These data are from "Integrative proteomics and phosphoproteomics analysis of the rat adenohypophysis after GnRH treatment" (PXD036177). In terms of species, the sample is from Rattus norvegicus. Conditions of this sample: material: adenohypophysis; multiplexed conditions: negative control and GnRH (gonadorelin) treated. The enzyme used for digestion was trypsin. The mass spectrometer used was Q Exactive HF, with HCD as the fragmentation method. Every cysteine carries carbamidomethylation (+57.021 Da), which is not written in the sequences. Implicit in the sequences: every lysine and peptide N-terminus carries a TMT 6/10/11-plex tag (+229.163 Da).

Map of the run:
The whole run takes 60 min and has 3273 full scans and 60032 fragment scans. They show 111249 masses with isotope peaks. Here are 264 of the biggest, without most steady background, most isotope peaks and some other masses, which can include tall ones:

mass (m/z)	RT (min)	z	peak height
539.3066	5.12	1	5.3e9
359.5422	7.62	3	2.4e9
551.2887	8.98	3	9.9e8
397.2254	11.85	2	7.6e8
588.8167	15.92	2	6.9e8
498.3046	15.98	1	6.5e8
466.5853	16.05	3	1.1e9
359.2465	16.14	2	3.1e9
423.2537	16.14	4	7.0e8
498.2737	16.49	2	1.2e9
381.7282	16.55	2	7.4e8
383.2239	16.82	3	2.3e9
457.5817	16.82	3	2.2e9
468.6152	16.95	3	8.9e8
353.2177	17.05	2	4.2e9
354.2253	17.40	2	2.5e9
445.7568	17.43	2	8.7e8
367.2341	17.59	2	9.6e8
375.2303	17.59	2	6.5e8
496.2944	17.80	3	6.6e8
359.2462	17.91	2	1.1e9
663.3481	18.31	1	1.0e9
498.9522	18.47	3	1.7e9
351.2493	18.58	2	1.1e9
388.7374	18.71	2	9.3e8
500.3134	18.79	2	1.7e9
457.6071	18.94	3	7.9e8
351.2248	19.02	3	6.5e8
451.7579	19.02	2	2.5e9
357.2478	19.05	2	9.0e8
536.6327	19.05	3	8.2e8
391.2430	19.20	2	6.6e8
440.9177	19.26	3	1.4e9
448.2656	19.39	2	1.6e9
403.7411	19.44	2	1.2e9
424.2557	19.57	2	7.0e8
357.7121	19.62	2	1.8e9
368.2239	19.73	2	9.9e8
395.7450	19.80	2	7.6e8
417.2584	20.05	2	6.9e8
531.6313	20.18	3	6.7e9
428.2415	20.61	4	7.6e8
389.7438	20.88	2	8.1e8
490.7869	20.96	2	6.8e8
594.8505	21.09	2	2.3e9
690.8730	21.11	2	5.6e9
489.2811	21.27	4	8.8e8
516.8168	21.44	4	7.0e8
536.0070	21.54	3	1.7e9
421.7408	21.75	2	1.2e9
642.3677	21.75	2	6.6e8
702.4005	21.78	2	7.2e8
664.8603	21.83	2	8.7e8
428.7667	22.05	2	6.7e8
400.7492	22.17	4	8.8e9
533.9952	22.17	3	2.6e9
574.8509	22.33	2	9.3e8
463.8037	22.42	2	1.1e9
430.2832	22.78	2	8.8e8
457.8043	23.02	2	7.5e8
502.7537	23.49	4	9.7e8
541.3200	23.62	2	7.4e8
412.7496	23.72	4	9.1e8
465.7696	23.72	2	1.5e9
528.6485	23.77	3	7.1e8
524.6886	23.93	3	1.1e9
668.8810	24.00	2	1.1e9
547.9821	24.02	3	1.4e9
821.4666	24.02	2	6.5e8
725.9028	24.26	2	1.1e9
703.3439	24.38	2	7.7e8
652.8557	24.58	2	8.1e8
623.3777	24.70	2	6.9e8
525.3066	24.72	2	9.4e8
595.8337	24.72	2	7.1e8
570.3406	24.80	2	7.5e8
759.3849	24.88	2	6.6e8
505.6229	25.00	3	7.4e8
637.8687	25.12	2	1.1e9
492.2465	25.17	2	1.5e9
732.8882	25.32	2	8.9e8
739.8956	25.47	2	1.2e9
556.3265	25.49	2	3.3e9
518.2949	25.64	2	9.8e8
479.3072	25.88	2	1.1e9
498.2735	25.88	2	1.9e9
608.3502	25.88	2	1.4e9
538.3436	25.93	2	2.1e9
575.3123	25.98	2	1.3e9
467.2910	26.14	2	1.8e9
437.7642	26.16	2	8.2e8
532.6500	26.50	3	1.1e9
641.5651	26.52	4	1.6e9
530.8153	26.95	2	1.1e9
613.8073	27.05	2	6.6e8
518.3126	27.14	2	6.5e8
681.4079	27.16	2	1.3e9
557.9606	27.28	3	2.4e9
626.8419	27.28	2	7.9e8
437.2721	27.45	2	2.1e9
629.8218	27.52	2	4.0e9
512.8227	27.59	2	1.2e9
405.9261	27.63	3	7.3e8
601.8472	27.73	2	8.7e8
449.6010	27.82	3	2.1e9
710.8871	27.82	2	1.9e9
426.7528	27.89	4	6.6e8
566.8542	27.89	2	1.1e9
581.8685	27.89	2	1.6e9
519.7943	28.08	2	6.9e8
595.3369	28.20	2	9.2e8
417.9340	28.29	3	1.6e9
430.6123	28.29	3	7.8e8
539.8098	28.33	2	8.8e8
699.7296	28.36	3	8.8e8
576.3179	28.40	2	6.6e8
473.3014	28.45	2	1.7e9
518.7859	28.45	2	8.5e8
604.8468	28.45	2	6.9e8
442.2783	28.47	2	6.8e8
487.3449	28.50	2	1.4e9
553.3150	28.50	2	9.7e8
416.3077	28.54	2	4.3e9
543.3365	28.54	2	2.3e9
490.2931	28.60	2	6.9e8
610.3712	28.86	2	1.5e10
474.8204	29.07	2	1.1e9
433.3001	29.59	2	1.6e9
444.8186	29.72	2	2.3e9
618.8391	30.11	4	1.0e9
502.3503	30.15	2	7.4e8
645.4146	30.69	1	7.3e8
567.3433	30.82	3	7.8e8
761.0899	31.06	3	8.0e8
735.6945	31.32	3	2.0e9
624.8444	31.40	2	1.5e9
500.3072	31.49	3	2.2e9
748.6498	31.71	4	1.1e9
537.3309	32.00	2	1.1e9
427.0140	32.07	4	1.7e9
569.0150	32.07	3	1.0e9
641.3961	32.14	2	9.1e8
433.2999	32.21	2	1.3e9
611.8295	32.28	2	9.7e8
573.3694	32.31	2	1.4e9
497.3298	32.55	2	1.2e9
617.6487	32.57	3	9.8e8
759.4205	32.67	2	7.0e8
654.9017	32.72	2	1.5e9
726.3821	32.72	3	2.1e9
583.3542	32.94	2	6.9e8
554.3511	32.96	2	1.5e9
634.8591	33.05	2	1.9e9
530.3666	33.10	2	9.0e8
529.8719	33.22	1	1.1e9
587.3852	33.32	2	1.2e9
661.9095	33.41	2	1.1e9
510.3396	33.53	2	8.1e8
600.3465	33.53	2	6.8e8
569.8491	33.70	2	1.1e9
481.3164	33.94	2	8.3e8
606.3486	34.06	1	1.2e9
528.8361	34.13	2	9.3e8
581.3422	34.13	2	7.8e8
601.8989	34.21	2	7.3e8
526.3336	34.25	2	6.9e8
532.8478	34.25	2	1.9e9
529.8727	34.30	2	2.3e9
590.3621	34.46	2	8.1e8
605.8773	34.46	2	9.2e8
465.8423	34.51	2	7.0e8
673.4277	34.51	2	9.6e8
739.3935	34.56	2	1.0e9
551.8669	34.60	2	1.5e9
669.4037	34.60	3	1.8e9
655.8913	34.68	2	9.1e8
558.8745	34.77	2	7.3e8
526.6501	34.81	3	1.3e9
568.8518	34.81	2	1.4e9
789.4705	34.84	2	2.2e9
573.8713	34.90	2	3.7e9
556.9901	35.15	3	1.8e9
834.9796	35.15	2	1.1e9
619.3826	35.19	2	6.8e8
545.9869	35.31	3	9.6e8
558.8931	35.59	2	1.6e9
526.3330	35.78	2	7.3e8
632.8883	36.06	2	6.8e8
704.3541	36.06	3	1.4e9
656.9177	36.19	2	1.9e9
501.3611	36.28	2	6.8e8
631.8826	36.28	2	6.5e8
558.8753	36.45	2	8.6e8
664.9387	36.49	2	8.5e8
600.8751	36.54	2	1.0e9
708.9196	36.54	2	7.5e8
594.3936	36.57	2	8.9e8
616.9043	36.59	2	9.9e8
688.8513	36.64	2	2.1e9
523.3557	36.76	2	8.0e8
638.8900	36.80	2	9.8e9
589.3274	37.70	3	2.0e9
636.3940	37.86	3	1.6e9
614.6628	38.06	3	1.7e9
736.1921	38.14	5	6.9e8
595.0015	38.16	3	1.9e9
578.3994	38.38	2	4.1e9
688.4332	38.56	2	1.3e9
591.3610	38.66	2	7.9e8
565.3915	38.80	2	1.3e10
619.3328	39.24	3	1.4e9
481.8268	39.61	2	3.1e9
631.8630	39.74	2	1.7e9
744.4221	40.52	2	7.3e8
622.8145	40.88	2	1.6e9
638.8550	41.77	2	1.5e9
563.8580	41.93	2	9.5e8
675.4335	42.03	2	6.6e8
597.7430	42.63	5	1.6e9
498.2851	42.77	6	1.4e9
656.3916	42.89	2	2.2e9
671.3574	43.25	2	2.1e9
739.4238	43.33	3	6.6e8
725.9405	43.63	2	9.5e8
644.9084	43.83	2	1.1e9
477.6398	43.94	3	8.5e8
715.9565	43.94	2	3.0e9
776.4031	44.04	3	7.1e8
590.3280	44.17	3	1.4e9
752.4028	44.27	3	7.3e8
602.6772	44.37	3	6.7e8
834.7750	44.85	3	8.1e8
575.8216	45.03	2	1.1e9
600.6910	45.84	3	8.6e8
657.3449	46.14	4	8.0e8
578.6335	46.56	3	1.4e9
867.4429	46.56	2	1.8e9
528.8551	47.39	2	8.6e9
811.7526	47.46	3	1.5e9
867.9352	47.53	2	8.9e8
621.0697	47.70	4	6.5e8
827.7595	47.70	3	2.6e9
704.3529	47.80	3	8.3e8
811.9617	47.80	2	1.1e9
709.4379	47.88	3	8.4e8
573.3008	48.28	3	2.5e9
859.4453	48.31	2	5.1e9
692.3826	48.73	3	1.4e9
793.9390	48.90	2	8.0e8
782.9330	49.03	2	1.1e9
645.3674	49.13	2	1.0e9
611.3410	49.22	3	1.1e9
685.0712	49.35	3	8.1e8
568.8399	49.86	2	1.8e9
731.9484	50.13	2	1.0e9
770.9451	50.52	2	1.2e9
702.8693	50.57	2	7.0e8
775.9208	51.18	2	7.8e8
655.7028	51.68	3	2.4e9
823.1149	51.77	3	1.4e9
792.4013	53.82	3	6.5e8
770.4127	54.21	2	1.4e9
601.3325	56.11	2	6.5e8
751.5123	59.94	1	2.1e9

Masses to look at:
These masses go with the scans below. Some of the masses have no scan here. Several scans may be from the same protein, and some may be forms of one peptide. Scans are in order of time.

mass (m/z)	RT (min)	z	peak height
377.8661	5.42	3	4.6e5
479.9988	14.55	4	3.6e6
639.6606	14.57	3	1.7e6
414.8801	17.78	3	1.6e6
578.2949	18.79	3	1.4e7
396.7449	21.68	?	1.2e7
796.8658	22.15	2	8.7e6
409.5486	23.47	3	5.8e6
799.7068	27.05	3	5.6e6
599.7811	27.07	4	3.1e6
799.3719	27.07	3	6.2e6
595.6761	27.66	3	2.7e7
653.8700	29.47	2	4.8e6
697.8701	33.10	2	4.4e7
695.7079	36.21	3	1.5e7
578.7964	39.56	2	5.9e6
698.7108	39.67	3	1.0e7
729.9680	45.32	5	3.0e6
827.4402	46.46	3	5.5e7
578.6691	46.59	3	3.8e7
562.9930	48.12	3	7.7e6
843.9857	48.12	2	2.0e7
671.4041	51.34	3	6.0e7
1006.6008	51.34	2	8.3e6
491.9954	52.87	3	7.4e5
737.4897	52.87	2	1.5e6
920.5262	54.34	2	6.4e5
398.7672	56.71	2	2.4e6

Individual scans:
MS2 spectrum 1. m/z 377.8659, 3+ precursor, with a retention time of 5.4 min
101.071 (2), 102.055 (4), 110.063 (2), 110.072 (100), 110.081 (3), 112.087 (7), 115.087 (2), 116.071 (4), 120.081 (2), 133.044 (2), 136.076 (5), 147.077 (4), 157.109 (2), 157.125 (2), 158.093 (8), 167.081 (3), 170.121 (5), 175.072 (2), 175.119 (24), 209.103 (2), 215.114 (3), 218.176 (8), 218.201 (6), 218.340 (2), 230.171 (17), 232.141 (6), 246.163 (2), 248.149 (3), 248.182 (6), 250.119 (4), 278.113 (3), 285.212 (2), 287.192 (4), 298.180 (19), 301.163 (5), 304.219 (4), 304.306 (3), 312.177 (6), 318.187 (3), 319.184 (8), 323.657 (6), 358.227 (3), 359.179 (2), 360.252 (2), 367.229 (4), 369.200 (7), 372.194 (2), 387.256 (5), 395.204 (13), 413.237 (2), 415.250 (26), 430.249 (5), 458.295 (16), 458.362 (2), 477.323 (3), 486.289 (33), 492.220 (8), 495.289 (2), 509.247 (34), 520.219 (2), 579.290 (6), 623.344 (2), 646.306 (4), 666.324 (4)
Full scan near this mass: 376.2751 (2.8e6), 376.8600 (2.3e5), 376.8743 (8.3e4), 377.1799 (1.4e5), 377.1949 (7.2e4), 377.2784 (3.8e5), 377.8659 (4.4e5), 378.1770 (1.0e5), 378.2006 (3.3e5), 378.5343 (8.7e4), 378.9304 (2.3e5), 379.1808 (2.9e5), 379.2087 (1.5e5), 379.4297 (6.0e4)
Proposed peptide: GQAHNYGR 0.99
Assigned peaks:
101.071: immonium Q
110.072: immonium H
112.087: immonium R-NH3
136.076: immonium Y
157.109: y1-H2O
158.093: y1-NH3
175.119: y1
209.103: int. AH
215.114: y2-NH3
230.171: whole tag
232.141: y2
250.119: int. NY-CO
278.113: int. NY
287.192: b1
312.177: b4^2+
323.657: y5^2+
359.179: y6^2+
369.200: b5^2+
372.194: p-NH3^3+
387.256: a2
395.204: y3
415.250: b2
458.295: a3
486.289: b3
492.220: y4-NH3
509.247: y4
623.344: b4
646.306: y5

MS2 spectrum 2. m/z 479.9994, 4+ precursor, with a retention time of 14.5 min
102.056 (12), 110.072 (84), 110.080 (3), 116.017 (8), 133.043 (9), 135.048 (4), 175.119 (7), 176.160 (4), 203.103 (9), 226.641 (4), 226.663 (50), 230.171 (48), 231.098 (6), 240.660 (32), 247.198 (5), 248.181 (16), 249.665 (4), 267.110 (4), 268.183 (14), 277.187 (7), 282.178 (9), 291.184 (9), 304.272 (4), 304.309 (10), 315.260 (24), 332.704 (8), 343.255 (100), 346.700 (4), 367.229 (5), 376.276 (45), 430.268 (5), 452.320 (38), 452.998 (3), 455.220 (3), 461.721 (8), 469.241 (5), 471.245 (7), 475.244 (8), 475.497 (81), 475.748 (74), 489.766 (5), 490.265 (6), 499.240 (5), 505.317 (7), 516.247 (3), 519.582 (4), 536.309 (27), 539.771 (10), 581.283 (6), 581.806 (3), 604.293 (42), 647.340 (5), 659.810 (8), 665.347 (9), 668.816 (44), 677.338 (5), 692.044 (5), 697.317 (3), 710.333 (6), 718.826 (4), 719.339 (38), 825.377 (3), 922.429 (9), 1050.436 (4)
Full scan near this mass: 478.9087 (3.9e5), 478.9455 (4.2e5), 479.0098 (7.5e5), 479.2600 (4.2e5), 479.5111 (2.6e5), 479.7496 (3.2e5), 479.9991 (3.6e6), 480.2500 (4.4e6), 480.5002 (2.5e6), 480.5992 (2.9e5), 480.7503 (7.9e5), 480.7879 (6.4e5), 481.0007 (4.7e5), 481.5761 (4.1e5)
Proposed peptide: IHTEERPCECK 0.99
Assigned peaks:
102.056: immonium E
110.072: immonium H
133.043: immonium C(cam)
203.103: int. TE-CO
230.171: whole tag
231.098: int. TE
240.660: b2^2+
282.178: b3-H2O^2+
291.184: b3^2+
315.260: a1
343.255: b1
346.700: b4-H2O^2+
376.276: y1
452.320: a2
461.721: y5^2+
475.497: p-H2O^4+
475.748: p-NH3^4+
489.766: b6-NH3^2+
490.265: b6-NH3^2+ isotope
536.309: y2
539.771: y6^2+
604.293: y7^2+
647.340: y3-H2O
659.810: y8-H2O^2+
665.347: y3
668.816: y8^2+
710.333: y9-H2O^2+
719.339: y9^2+
825.377: y4
922.429: y5

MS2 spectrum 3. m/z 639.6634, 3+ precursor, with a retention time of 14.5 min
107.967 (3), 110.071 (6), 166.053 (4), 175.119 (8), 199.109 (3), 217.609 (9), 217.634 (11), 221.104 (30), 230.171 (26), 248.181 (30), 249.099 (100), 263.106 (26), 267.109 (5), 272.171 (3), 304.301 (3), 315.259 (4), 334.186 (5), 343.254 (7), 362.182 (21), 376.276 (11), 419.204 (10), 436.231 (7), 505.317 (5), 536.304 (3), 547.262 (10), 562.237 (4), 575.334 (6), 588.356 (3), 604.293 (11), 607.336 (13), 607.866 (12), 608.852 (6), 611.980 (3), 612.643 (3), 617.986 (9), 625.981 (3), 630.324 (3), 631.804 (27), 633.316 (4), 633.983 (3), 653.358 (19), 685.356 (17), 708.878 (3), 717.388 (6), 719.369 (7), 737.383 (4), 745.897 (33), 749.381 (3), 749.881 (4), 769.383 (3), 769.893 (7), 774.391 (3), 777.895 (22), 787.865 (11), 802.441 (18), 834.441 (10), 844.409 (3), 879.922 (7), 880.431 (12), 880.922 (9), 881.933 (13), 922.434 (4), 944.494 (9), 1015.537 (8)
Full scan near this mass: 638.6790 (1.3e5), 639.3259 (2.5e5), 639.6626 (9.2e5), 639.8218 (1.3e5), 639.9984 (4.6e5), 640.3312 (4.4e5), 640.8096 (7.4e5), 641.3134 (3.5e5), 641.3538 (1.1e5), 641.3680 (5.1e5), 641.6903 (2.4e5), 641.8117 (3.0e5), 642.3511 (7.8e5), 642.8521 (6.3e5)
The same neutral mass as scan 2, in a different charge state and at about the same time. The peaks in common include that scan's b1, y1, y2, y5 and y7^2+.
Proposed peptide: IHTEERPCECK 0.90
Assigned peaks:
110.071: immonium H
230.171: whole tag
315.259: a1
343.254: b1
376.276: y1
536.304: y2
604.293: y7^2+
633.983: p-NH3^3+
787.865: y10^2+
922.434: y5

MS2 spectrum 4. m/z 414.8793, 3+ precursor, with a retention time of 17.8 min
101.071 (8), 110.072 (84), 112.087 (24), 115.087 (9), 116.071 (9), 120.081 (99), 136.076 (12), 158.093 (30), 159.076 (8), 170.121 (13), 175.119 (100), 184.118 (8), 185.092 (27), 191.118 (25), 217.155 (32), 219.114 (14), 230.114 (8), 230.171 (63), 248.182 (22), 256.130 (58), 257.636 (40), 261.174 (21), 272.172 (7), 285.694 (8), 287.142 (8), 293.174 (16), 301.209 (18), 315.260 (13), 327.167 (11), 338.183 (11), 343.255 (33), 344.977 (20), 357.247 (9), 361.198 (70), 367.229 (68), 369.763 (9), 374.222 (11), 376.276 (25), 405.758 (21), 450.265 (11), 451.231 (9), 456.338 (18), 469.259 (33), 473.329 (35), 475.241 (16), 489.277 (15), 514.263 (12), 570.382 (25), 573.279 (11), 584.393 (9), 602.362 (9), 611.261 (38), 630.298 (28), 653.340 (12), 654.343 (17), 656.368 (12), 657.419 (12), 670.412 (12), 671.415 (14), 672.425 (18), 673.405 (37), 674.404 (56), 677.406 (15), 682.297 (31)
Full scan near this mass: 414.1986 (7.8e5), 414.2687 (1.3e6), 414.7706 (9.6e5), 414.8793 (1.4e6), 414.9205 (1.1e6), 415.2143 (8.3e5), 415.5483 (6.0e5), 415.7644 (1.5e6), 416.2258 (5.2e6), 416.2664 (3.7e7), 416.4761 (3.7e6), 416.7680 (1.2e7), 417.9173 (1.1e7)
Proposed peptide: HM(ox)VGPDWR 0.99
Assigned peaks:
110.072: immonium H
112.087: immonium R-NH3
158.093: y1-NH3
175.119: y1
184.118: b1^2+
230.171: whole tag
257.636: b2^2+
287.142: y4^2+
361.198: y2
367.229: b1
450.265: b2-CH4SO
514.263: b2
573.279: y4
630.298: y5

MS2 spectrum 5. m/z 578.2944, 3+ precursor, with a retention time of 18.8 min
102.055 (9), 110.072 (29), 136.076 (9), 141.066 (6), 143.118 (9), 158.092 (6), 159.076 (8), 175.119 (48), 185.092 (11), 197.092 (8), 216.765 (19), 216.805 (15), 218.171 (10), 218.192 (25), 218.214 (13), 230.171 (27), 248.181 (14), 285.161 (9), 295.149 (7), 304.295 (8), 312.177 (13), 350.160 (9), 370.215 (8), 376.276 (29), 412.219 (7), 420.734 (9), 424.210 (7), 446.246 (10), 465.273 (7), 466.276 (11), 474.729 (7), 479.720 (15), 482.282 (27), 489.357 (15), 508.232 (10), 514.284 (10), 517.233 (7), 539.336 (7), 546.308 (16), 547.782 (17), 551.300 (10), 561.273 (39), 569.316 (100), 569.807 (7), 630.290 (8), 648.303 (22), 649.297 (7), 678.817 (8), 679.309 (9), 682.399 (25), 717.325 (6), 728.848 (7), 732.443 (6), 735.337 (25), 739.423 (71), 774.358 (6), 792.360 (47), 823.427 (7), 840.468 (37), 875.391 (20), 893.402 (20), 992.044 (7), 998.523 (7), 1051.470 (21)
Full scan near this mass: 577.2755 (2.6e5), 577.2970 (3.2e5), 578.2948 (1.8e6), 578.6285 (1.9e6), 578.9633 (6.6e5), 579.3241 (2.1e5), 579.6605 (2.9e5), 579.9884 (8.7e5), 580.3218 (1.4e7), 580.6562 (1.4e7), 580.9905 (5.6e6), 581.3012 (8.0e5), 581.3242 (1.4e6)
Proposed peptide: SEDSSGTTGLSGLHR 0.99
Assigned peaks:
102.055: immonium E
110.072: immonium H
141.066: int. GT-H2O
158.092: y1-NH3
159.076: int. GT
175.119: y1
230.171: whole tag
285.161: y5^2+
295.149: y2-NH3
312.177: y2
370.215: y7^2+
412.219: y8-NH3^2+
420.734: y8^2+
446.246: b2
482.282: y4
551.300: y5-H2O
561.273: b3
569.316: y5
630.290: b4-H2O
648.303: b4
682.399: y6
717.325: b5-H2O
735.337: b5
739.423: y7
774.358: b6-H2O
792.360: b6
823.427: y8-NH3
840.468: y8
875.391: b7-H2O
893.402: b7
998.523: y10
1051.470: b9

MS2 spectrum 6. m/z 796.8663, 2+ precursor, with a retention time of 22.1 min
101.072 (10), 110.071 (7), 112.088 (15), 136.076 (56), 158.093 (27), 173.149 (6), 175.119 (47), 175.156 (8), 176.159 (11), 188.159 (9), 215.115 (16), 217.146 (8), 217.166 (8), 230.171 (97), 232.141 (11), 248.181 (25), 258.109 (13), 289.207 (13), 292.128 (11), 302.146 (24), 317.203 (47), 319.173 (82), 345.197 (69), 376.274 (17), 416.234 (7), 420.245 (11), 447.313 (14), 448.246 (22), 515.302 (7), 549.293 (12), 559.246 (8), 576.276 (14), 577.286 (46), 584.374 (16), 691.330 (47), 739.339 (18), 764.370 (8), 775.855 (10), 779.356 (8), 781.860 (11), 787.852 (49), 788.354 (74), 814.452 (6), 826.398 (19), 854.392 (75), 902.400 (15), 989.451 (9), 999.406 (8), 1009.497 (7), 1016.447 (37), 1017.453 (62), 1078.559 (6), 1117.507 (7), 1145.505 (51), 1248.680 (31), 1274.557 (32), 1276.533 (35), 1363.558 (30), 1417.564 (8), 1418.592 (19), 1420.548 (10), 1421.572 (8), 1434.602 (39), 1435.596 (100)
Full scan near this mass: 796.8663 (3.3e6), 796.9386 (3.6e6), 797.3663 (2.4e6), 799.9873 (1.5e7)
Proposed peptide: SMENYYQESGR 0.99
Assigned peaks:
101.072: immonium Q
112.088: immonium R-NH3
136.076: immonium Y
158.093: y1-NH3
175.119: y1
215.115: y2-NH3
230.171: whole tag
232.141: y2
258.109: int. QE
289.207: a1
292.128: int. YQ
302.146: y3-NH3
317.203: b1
319.173: y3
420.245: a2
448.246: b2
549.293: a3
559.246: y5-NH3
576.276: y5
577.286: b3
691.330: b4
739.339: y6
787.852: p-H2O^2+
788.354: p-NH3^2+
826.398: a5
854.392: b5
902.400: y7
1016.447: y8
1017.453: b6
1145.505: b7
1274.557: b8
1276.533: y10

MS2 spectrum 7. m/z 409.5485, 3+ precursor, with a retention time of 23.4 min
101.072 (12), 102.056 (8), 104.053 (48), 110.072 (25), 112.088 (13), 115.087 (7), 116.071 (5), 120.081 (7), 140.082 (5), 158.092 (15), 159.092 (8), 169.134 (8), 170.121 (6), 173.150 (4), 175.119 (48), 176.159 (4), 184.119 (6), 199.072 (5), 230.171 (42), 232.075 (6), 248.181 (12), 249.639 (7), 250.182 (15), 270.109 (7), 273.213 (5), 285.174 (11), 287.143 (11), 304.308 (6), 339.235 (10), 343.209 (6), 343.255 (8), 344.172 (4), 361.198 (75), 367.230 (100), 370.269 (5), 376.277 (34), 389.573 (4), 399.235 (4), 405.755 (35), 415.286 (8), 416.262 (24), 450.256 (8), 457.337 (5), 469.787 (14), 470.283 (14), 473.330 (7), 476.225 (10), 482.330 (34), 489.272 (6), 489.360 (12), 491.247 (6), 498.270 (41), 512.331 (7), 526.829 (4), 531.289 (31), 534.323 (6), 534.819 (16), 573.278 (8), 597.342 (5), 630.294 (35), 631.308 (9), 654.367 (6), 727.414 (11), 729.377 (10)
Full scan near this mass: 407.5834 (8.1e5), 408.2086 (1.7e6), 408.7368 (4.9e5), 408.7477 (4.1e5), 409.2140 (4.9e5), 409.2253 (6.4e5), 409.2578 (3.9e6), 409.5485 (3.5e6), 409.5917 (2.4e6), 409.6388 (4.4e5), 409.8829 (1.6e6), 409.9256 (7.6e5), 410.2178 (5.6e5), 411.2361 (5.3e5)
Relative to scan 4, the neutral mass is about 15.99 Da lighter. The peaks in common include scan 4's b1, b1^2+, y1, y2, y4, y4^2+ and y5. Shifted by that mass, divided by the ion's charge: scan 4's b2 to 498.270, b2^2+ to 249.639.
Proposed peptide: HMVGPDWR 0.99
Assigned peaks:
104.053: immonium M
110.072: immonium H
112.088: immonium R-NH3
158.092: y1-NH3
159.092: immonium W
175.119: y1
184.119: b1^2+
230.171: whole tag
249.639: b2^2+
270.109: int. GPD
287.143: y4^2+
339.235: a1
344.172: y2-NH3
361.198: y2
367.230: b1
476.225: y3
498.270: b2
573.278: y4
597.342: b3
630.294: y5

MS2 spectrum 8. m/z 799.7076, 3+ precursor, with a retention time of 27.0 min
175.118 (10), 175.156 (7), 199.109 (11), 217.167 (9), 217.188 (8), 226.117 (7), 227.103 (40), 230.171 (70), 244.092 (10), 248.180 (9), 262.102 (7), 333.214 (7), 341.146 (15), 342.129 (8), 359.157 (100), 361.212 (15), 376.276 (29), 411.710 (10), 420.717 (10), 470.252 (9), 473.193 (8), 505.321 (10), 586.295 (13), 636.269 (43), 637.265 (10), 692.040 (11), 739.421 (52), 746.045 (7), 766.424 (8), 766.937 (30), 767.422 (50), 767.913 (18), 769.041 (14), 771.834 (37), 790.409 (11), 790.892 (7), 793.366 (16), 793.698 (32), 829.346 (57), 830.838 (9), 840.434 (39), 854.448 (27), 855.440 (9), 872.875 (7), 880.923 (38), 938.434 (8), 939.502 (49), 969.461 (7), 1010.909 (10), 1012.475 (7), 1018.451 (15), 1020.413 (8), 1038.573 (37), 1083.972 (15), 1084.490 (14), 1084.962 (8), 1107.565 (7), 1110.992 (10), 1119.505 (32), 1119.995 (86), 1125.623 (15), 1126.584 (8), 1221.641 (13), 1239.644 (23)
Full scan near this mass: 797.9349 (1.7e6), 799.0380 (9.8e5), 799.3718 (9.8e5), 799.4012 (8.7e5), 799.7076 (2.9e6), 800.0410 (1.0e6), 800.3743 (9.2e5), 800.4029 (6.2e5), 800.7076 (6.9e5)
Proposed peptide: MCDNCCKDDSFEK at M+1 0.99
Assigned peaks:
230.171: whole tag
333.214: a1
361.212: b1
376.276: y1
505.321: y2
636.269: b3
739.421: y4
771.834: b8^2+
793.366: p-H2O^3+
793.698: p-NH3^3+
829.346: b9^2+
854.448: y5
880.923: y10^2+
938.434: y11^2+
1018.451: y12^2+

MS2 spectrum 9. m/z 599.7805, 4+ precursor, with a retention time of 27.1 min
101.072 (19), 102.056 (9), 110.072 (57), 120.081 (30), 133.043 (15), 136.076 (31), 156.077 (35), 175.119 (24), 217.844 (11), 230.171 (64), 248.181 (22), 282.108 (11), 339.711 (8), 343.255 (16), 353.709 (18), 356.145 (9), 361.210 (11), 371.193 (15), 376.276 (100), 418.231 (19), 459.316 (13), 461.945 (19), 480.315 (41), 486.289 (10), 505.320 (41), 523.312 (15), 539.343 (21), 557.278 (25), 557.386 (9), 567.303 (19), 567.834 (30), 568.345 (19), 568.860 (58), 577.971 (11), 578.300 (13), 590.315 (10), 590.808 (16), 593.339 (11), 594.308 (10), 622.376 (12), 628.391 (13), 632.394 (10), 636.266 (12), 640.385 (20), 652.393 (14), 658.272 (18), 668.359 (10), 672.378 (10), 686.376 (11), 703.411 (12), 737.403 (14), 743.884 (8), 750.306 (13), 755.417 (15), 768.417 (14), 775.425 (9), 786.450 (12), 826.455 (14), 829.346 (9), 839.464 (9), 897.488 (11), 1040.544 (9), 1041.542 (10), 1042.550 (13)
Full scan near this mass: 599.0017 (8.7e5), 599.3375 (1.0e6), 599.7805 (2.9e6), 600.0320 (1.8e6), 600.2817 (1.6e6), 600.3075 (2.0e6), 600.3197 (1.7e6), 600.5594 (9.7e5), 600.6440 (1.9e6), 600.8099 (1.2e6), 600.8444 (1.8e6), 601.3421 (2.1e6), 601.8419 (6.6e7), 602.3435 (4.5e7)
Proposed peptide: MCDNCCKDDSFEK 0.99
Assigned peaks:
102.056: immonium E
120.081: immonium F
133.043: immonium C(cam)
230.171: whole tag
361.210: b1
376.276: y1
505.320: y2
636.266: b3
652.393: y3
743.884: y8^2+
750.306: b4
829.346: b9^2+

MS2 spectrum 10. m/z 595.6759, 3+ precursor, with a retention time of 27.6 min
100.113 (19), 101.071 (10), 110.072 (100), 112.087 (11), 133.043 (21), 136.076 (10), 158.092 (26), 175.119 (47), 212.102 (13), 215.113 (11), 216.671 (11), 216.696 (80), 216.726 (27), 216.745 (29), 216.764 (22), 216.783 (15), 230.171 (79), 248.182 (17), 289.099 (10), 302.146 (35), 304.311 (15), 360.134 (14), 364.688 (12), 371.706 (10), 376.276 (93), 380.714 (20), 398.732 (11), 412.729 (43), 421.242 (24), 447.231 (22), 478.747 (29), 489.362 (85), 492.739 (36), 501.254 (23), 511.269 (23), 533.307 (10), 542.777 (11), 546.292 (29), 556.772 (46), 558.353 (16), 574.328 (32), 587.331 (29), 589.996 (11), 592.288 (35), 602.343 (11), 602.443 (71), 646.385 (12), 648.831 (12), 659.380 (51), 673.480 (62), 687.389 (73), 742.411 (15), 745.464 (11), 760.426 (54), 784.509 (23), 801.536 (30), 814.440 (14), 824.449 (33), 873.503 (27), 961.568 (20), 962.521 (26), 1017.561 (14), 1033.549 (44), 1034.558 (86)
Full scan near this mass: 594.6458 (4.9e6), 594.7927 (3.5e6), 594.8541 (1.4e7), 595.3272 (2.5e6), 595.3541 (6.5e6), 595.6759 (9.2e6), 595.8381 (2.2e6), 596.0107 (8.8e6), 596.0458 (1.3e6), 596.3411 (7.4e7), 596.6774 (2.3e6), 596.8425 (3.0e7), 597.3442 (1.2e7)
Proposed peptide: NITEHCQALIK 0.99
Assigned peaks:
101.071: immonium Q
110.072: immonium H
133.043: immonium C(cam)
230.171: whole tag
289.099: int. CQ
360.134: int. CQA
376.276: y1
412.729: b5^2+
489.362: y2
492.739: b6^2+
556.772: b7^2+
558.353: b3
589.996: p-NH3^3+
592.288: b8^2+
602.443: y3
648.831: b9^2+
673.480: y4
687.389: b4
784.509: y5-NH3
801.536: y5
824.449: b5
961.568: y6
Likely interfering peptide: GCVITISGR [z=2] - y1 175.119, y5 533.307, b3 546.292, y6 646.385, b5 760.426, b6 873.503, b8 1017.561

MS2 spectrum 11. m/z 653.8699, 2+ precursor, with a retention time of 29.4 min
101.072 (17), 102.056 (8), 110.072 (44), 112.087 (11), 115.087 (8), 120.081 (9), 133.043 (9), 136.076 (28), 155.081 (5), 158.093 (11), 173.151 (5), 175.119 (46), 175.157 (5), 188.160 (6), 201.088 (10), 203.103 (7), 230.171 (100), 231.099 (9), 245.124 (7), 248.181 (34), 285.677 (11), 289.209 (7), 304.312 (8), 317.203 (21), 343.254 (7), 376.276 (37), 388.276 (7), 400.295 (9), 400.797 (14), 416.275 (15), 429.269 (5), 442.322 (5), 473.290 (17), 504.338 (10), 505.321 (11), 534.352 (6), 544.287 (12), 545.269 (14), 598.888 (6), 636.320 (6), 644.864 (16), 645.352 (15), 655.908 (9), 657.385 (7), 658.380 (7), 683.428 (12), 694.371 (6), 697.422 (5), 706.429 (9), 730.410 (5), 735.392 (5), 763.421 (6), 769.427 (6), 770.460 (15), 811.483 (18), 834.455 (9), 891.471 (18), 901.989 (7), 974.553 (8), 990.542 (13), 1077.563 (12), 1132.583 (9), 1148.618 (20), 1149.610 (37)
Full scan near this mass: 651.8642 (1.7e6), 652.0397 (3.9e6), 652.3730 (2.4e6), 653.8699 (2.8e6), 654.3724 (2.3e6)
Proposed peptide: SVGPLQYASR 0.99
Assigned peaks:
101.072: immonium Q
112.087: immonium R-NH3
136.076: immonium Y
158.093: y1-NH3
175.119: y1
230.171: whole tag
245.124: y2-NH3
289.209: a1
317.203: b1
388.276: a2
416.275: b2
473.290: b3
644.864: p-H2O^2+
645.352: p-NH3^2+
683.428: b5
811.483: b6
834.455: y7
891.471: y8
974.553: b7
990.542: y9

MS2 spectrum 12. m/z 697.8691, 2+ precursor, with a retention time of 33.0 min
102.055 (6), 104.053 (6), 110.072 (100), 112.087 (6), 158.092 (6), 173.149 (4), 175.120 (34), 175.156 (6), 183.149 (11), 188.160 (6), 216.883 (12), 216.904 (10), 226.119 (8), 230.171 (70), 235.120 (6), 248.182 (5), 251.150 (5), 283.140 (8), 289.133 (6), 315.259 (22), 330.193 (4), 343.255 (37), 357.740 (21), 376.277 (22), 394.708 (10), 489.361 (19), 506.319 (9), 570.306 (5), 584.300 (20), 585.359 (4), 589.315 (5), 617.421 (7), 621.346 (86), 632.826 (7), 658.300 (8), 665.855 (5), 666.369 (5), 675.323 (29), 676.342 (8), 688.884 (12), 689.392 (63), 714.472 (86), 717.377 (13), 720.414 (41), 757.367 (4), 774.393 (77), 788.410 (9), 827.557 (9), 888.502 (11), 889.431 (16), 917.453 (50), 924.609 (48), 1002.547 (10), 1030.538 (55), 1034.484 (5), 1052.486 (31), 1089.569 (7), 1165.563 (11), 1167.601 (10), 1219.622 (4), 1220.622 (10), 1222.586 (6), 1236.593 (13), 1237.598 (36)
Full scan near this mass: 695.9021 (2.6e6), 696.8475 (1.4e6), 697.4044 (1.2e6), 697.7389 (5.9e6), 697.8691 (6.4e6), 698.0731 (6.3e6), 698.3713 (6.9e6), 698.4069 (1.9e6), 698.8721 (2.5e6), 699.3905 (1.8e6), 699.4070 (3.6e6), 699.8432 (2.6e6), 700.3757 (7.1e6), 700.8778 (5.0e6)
Proposed peptide: LYDVPANSMR 0.99
Assigned peaks:
104.053: immonium M
112.087: immonium R-NH3
158.092: y1-NH3
175.120: y1
230.171: whole tag
283.140: int. PAN
289.133: y2-NH3
315.259: a1
343.255: b1
506.319: b2
621.346: b3
658.300: y6-NH3
675.323: y6
720.414: b4
757.367: y7-NH3
774.393: y7
888.502: b6
889.431: y8
1002.547: b7
1034.484: y9-H2O
1052.486: y9
1089.569: b8
1220.622: b9
Likely interfering peptide: SQGSQAELHPLPQLK [z=3] - y1 376.277, y2 489.361, b4 589.315, y3 617.421, y4 714.472, b5 717.377, b6 788.410, y5 827.557, b7 917.453, y6 924.609, b8 1030.538, b9 1167.601

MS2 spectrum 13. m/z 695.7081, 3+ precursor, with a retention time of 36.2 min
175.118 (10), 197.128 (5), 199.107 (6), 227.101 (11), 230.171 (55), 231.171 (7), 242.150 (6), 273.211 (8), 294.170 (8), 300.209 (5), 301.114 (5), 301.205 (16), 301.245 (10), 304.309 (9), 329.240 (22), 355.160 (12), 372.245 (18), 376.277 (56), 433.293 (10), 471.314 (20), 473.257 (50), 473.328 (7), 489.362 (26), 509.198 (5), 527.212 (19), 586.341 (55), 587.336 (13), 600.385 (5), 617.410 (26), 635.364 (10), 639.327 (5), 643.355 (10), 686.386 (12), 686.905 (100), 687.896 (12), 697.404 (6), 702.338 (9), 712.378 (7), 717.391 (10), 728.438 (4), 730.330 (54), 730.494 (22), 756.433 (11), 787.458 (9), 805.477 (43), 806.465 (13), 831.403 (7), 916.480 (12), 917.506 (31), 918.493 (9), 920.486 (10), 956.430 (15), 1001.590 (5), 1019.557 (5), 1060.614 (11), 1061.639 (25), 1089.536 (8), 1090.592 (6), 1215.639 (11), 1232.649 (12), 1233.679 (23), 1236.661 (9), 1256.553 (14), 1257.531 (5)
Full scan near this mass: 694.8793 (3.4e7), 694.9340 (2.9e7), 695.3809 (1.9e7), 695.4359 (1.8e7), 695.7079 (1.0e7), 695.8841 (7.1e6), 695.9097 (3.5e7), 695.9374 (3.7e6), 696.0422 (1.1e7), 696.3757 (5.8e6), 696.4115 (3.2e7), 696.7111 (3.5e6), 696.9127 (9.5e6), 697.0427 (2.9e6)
Proposed peptide: ENPCPEQGDVIQIK 0.99
Assigned peaks:
230.171: whole tag
301.114: int. QGD
355.160: int. PEQ
376.277: y1
473.257: b2
489.362: y2
527.212: int. PEQGD
600.385: y3-NH3
617.410: y3
702.338: a4
730.330: b4
730.494: y4
956.430: b6
1256.553: b9

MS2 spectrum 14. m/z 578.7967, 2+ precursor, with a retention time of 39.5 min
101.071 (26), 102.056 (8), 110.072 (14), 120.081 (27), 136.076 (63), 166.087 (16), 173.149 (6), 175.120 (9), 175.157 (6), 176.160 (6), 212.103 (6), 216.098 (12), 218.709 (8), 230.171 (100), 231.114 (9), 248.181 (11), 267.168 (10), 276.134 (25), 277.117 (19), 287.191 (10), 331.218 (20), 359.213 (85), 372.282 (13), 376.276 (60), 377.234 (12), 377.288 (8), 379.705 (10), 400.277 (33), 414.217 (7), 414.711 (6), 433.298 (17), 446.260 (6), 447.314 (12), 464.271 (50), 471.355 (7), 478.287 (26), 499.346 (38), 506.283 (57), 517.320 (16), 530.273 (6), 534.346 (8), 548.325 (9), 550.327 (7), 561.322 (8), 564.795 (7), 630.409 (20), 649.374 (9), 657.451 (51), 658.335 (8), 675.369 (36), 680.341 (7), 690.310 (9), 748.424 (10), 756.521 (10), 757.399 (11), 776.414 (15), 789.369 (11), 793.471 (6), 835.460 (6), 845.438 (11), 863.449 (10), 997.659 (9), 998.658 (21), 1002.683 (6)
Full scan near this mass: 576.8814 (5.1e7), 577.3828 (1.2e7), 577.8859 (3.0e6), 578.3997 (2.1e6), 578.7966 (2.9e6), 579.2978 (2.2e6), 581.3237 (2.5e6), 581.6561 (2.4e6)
Proposed peptide: FSPNTSQF 0.99
Assigned peaks:
101.071: immonium Q
120.081: immonium F
166.087: y1
230.171: whole tag
276.134: y2-H2O
277.117: y2-NH3
377.234: b1
446.260: b2-H2O
464.271: b2
561.322: b3
658.335: b4-NH3
675.369: b4
748.424: a5
776.414: b5
845.438: b6-H2O
863.449: b6

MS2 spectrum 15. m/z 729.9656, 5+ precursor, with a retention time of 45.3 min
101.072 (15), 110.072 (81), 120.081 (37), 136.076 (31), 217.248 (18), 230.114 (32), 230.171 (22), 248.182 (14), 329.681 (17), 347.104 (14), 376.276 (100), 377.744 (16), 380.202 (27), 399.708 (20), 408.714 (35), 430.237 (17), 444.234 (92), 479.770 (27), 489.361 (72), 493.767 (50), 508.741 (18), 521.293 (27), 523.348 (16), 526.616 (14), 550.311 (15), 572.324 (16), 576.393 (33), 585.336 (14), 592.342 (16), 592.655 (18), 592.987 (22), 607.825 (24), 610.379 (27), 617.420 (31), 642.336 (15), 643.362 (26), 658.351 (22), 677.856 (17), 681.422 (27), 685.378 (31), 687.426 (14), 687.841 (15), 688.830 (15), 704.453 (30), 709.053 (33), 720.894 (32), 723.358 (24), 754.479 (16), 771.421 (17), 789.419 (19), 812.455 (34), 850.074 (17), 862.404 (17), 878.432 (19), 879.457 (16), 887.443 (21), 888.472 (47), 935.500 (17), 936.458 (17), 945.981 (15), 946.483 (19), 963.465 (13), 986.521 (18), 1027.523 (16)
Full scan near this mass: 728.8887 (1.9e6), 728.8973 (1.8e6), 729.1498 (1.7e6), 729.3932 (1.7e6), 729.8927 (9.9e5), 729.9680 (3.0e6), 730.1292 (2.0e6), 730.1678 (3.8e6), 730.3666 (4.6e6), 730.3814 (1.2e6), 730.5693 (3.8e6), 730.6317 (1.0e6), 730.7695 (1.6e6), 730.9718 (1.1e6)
Proposed peptide: YQHTGAVLDCAFYDPTHAWSGGLDHQLK 0.99
Assigned peaks:
101.072: immonium Q
110.072: immonium H
120.081: immonium F
136.076: immonium Y
230.114: int. TGA
230.171: whole tag
329.681: b3^2+
347.104: int. DCA
376.276: y1
377.744: y4^2+
380.202: b4^2+
399.708: b5-H2O^2+
408.714: b5^2+
444.234: b6^2+
489.361: y2
493.767: b7^2+
521.293: b2
526.616: y12^3+
550.311: b8^2+
592.342: y9^2+
592.655: y14^3+
592.987: y14^3+ isotope
607.825: b9^2+
617.420: y3
658.351: b3
685.378: y10^2+
687.841: b10^2+
720.894: y11^2+
723.358: b11^2+
754.479: y4
789.419: y12^2+
878.432: b13^2+
879.457: y14-H2O^2+
888.472: y14^2+
945.981: y15^2+
946.483: y15^2+ isotope
986.521: b7
1027.523: y16^2+

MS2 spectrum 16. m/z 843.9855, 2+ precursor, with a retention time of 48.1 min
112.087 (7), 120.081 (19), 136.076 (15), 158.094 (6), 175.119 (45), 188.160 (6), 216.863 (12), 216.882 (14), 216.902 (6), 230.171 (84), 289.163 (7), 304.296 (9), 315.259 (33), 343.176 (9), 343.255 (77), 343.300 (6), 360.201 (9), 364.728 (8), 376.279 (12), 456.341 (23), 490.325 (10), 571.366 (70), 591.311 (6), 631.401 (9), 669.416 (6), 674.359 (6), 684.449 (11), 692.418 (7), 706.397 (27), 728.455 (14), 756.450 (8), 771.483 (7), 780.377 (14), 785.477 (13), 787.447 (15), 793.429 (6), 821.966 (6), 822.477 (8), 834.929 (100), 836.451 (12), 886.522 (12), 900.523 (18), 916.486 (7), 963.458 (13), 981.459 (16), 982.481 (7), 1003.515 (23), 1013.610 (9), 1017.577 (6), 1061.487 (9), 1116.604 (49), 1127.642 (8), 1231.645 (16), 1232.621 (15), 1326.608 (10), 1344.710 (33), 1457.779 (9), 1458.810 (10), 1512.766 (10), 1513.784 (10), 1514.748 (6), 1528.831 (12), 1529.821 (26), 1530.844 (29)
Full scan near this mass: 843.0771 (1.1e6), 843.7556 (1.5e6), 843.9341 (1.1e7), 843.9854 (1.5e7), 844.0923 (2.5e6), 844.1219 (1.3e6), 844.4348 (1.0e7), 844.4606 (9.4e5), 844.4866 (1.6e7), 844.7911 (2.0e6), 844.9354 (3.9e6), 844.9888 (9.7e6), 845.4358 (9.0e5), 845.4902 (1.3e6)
Proposed peptide: LLDISELNTVGAGR 0.99
Assigned peaks:
112.087: immonium R-NH3
158.094: y1-NH3
175.119: y1
230.171: whole tag
315.259: a1
343.176: y4-NH3
343.255: b1
360.201: y4
456.341: b2
571.366: b3
674.359: y7
684.449: b4
771.483: b5
787.447: y8
900.523: b6
916.486: y9
1003.515: y10
1013.610: b7
1116.604: y11
1127.642: b8
1231.645: y12
1344.710: y13

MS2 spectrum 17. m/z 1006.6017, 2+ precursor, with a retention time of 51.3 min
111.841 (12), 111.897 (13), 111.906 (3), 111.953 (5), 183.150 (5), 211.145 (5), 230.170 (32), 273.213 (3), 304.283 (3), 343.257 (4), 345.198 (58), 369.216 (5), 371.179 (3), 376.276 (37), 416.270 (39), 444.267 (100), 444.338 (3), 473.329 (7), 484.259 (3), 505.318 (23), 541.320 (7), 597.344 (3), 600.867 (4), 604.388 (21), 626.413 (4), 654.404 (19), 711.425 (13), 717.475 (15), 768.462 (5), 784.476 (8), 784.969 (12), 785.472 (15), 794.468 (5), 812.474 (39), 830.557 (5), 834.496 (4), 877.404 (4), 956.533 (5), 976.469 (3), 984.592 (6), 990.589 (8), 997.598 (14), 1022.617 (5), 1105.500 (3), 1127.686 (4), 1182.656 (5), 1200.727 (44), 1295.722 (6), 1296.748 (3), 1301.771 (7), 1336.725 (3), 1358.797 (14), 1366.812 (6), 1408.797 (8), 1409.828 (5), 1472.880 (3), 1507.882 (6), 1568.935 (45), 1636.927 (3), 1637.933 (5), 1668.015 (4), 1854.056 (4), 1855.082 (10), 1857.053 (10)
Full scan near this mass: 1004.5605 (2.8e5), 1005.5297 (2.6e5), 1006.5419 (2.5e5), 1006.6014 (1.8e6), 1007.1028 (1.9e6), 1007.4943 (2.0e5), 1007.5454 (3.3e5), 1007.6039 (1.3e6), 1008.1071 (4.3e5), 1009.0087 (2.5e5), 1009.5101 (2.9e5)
Proposed peptide: DVPLGTPLCIIVEK 0.99
Assigned peaks:
183.150: int. PL-CO
211.145: int. PL
230.170: whole tag
345.198: b1
369.216: int. PLGT
376.276: y1
416.270: a2
444.267: b2
484.259: int. PLCI
505.318: y2
541.320: b3
597.344: int. PLCII
600.867: y8^2+
604.388: y3
626.413: a4
654.404: b4
711.425: b5
717.475: y4
784.476: a6
784.969: y12^2+
785.472: y12^2+ isotope
794.468: b6-H2O
812.474: b6
830.557: y5
834.496: y13^2+
990.589: y6
997.598: p-H2O^2+
1022.617: b8
1182.656: b9
1200.727: y8
1295.722: b10
1301.771: y9
1358.797: y10
1408.797: b11
1507.882: b12
1568.935: y12
1636.927: b13
1637.933: b13 isotope
1668.015: y13

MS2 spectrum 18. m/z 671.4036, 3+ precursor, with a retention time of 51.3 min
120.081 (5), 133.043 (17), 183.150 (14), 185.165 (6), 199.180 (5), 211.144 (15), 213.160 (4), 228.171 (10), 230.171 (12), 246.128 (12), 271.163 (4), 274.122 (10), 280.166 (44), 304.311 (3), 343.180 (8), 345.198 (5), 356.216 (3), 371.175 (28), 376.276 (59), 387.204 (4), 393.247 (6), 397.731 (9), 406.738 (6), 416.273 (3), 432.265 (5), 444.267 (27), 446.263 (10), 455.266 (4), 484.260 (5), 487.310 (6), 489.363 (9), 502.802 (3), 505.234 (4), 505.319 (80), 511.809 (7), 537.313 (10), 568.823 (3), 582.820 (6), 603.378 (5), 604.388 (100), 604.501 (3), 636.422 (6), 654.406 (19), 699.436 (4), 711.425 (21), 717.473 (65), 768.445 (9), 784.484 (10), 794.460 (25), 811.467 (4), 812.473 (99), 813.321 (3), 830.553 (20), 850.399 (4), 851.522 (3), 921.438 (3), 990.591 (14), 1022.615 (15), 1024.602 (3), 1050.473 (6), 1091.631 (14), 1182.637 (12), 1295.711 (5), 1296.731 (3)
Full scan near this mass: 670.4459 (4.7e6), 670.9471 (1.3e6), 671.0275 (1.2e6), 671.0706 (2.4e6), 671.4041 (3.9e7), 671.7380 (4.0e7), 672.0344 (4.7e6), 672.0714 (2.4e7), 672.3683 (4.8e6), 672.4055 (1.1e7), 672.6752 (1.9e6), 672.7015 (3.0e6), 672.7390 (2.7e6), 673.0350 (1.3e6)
The same neutral mass as scan 17, at another charge and at about the same time. The peaks in common include that scan's b8, b9, y1, y2, y3, y4, y5 and y6.
Proposed peptide: DVPLGTPLCIIVEK 0.99
Assigned peaks:
133.043: immonium C(cam)
183.150: int. PL-CO
185.165: int. IV-CO
211.144: int. PL
213.160: int. IV
230.171: whole tag
246.128: int. LC-CO
274.122: int. LC
345.198: b1
371.175: int. PLC
376.276: y1
387.204: int. LCI
416.273: a2
444.267: b2
484.260: int. PLCI
487.310: y2-H2O
505.319: y2
604.388: y3
654.406: b4
711.425: b5
717.473: y4
794.460: b6-H2O
812.473: b6
830.553: y5
990.591: y6
1022.615: b8
1182.637: b9

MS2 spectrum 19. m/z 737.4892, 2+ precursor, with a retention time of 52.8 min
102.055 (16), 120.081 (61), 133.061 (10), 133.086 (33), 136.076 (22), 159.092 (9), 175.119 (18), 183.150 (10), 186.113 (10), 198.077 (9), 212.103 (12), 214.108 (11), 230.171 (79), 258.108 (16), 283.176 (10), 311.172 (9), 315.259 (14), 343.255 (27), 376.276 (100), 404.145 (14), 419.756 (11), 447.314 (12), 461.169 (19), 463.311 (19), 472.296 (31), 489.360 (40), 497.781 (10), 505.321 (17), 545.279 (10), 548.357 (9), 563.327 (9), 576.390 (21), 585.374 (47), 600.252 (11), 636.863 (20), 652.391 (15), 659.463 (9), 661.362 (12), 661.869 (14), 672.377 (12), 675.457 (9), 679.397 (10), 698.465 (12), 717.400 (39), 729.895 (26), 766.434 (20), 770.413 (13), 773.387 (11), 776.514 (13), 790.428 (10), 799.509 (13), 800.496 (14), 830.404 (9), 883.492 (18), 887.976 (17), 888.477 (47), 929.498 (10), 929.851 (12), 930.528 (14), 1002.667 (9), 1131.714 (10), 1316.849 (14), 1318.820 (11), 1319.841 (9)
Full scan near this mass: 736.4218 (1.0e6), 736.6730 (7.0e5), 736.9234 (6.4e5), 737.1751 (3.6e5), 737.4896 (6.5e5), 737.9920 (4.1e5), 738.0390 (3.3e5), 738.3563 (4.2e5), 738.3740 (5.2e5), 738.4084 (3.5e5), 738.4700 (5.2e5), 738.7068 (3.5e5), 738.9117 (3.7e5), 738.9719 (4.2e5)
Proposed peptide: LEILTVLSK 0.99
Assigned peaks:
102.055: immonium E
230.171: whole tag
315.259: a1
343.255: b1
376.276: y1
463.311: y2
472.296: b2
576.390: y3
585.374: b3
675.457: y4
698.465: b4
776.514: y5
799.509: b5
1002.667: y7
1131.714: y8

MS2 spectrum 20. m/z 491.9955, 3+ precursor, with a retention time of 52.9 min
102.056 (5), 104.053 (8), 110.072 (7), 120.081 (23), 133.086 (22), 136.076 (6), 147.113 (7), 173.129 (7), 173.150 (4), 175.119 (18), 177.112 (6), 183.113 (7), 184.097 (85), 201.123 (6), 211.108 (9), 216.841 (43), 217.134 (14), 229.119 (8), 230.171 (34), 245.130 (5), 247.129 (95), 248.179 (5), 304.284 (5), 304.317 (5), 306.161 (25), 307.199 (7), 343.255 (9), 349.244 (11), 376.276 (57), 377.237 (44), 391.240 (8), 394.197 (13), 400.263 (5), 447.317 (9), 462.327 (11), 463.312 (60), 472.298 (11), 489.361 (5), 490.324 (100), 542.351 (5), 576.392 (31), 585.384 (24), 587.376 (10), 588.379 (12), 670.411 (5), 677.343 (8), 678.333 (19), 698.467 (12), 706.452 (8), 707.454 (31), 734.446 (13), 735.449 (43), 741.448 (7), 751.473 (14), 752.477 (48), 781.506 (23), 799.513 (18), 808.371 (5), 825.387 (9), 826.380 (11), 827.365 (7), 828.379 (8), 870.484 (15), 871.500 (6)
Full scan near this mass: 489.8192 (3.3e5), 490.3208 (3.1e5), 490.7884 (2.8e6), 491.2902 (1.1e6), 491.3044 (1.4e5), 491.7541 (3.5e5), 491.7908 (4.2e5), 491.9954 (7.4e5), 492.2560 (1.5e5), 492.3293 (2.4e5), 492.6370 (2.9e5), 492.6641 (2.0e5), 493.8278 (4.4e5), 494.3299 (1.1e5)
The same neutral mass as scan 19, at another charge and at about the same time. Recurring here: that scan's b1, b2, b3, b4, b5, y1, y2 and y3.
Proposed peptide: LEILTVLSK 0.99
Assigned peaks:
102.056: immonium E
230.171: whole tag
343.255: b1
376.276: y1
463.312: y2
472.298: b2
576.392: y3
585.384: b3
698.467: b4
781.506: b5-H2O
799.513: b5

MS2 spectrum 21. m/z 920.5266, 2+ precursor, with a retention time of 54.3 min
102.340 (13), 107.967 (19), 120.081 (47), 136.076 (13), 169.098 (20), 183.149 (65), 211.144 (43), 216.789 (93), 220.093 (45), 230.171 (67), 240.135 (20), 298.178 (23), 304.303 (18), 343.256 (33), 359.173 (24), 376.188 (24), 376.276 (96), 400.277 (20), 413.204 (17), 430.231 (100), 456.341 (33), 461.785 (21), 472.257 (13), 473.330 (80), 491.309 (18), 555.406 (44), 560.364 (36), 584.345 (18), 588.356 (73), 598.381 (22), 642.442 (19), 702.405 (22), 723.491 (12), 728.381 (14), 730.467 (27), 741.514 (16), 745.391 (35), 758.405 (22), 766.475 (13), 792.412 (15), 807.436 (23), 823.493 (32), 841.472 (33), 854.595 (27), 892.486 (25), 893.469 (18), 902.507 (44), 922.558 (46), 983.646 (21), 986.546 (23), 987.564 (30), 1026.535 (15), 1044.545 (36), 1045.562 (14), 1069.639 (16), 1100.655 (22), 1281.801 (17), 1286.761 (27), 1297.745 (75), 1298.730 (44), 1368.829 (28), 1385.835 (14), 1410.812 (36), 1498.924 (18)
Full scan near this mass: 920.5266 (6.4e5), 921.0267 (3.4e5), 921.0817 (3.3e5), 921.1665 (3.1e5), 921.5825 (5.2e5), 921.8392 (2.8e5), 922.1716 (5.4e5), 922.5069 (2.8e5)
Proposed peptide: VAPTPAGVFIDIPISN 0.99
Assigned peaks:
120.081: immonium F
220.093: y2
230.171: whole tag
298.178: int. PIS
376.188: int. FID
400.277: b2
413.204: y4-NH3
430.231: y4
472.257: int. PAGVF
598.381: b4
766.475: b6
823.493: b7
922.558: b8
1069.639: b9
1297.745: b11
1410.812: b12

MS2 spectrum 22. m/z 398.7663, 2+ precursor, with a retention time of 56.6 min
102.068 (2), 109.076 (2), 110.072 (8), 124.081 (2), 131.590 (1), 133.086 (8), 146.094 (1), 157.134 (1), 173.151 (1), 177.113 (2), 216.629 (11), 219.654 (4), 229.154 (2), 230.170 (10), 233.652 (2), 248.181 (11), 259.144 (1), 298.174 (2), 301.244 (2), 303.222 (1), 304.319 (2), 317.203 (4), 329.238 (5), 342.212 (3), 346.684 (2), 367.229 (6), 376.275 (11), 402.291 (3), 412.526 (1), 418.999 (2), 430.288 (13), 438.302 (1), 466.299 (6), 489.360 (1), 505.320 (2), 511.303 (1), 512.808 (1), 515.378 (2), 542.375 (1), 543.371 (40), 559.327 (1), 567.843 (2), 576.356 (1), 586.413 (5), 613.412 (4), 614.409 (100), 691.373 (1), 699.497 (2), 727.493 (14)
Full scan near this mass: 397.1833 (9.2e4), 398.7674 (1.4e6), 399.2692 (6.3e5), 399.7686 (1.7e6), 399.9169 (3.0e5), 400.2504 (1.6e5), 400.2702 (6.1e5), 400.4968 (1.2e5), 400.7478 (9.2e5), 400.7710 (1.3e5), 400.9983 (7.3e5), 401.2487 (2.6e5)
Proposed peptide: not identified

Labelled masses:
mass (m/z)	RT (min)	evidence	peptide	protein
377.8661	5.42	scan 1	GQAHNYGR	Pex1
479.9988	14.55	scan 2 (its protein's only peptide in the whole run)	IHTEERPCECK	Zfp869 (rests on one peptide)
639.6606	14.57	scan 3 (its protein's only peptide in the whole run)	IHTEERPCECK	Zfp869 (rests on one peptide)
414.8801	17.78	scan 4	HM(ox)VGPDWR	Protein polybromo-1 (A6KG07)
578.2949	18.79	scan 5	SEDSSGTTGLSGLHR	Protein polybromo-1 (A6KG07)
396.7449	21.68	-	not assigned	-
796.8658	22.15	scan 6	SMENYYQESGR	Recql
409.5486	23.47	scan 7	HMVGPDWR	Protein polybromo-1 (A6KG07)
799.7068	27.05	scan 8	MCDNCCKDDSFEK at M+1	Recql
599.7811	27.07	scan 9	MCDNCCKDDSFEK	Recql
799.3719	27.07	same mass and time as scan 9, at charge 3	MCDNCCKDDSFEK	Recql
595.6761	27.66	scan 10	NITEHCQALIK	Recql
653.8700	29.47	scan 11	SVGPLQYASR	Ccdc115
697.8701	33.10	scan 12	LYDVPANSMR	Bub3
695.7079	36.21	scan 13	ENPCPEQGDVIQIK	Nelfa
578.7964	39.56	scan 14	FSPNTSQF	Bub3
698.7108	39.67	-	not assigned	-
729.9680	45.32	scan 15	YQHTGAVLDCAFYDPTHAWSGGLDHQLK	Bub3
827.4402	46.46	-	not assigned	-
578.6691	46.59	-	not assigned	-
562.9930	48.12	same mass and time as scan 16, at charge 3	LLDISELNTVGAGR	Nelfa
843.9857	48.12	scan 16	LLDISELNTVGAGR	Nelfa
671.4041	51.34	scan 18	DVPLGTPLCIIVEK	Dlat
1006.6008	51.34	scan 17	DVPLGTPLCIIVEK	Dlat
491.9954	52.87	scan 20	LEILTVLSK	Pex1
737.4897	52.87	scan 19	LEILTVLSK	Pex1
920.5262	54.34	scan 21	VAPTPAGVFIDIPISN	Dlat
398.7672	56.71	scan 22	not assigned	-

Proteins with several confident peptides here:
- Scans 1, 19 and 20: 2 peptides of Peroxisomal ATPase PEX1 (Pex1, D3ZZB2). These scans cover residues 197-204 and 1014-1022 of its 1292 residues.
- Scans 4, 5 and 7: 2 peptides of Protein polybromo-1 (rCG_42310, A6KG07). These scans cover residues 866-880 and 1655-1662 of its 1894 residues.
- Scans 6, 8, 9 and 10: 3 peptides of ATP-dependent DNA helicase Q1 (Recql, Q6AYJ1). These scans cover residues 394-404, 474-486 and 488-498 of its 621 residues.
- Scans 12, 14 and 15: 3 peptides of BUB3 mitotic checkpoint protein (Bub3, A0A8I5ZYB5). These scans cover residues 22-29, 41-50 and 53-80 of its 343 residues.
- Scans 13 and 16: 2 peptides of Wolf-Hirschhorn syndrome candidate 2 (Human) (Nelfa, Q5U2N1). These scans cover residues 256-269 and 470-483 of its 530 residues.
- Scans 17, 18 and 21: 2 peptides of Dihydrolipoyllysine-residue acetyltransferase component of pyruvate dehydrogenase complex, mitochondrial (Dlat, P08461). These scans cover residues 273-286 and 397-412 of its 632 residues.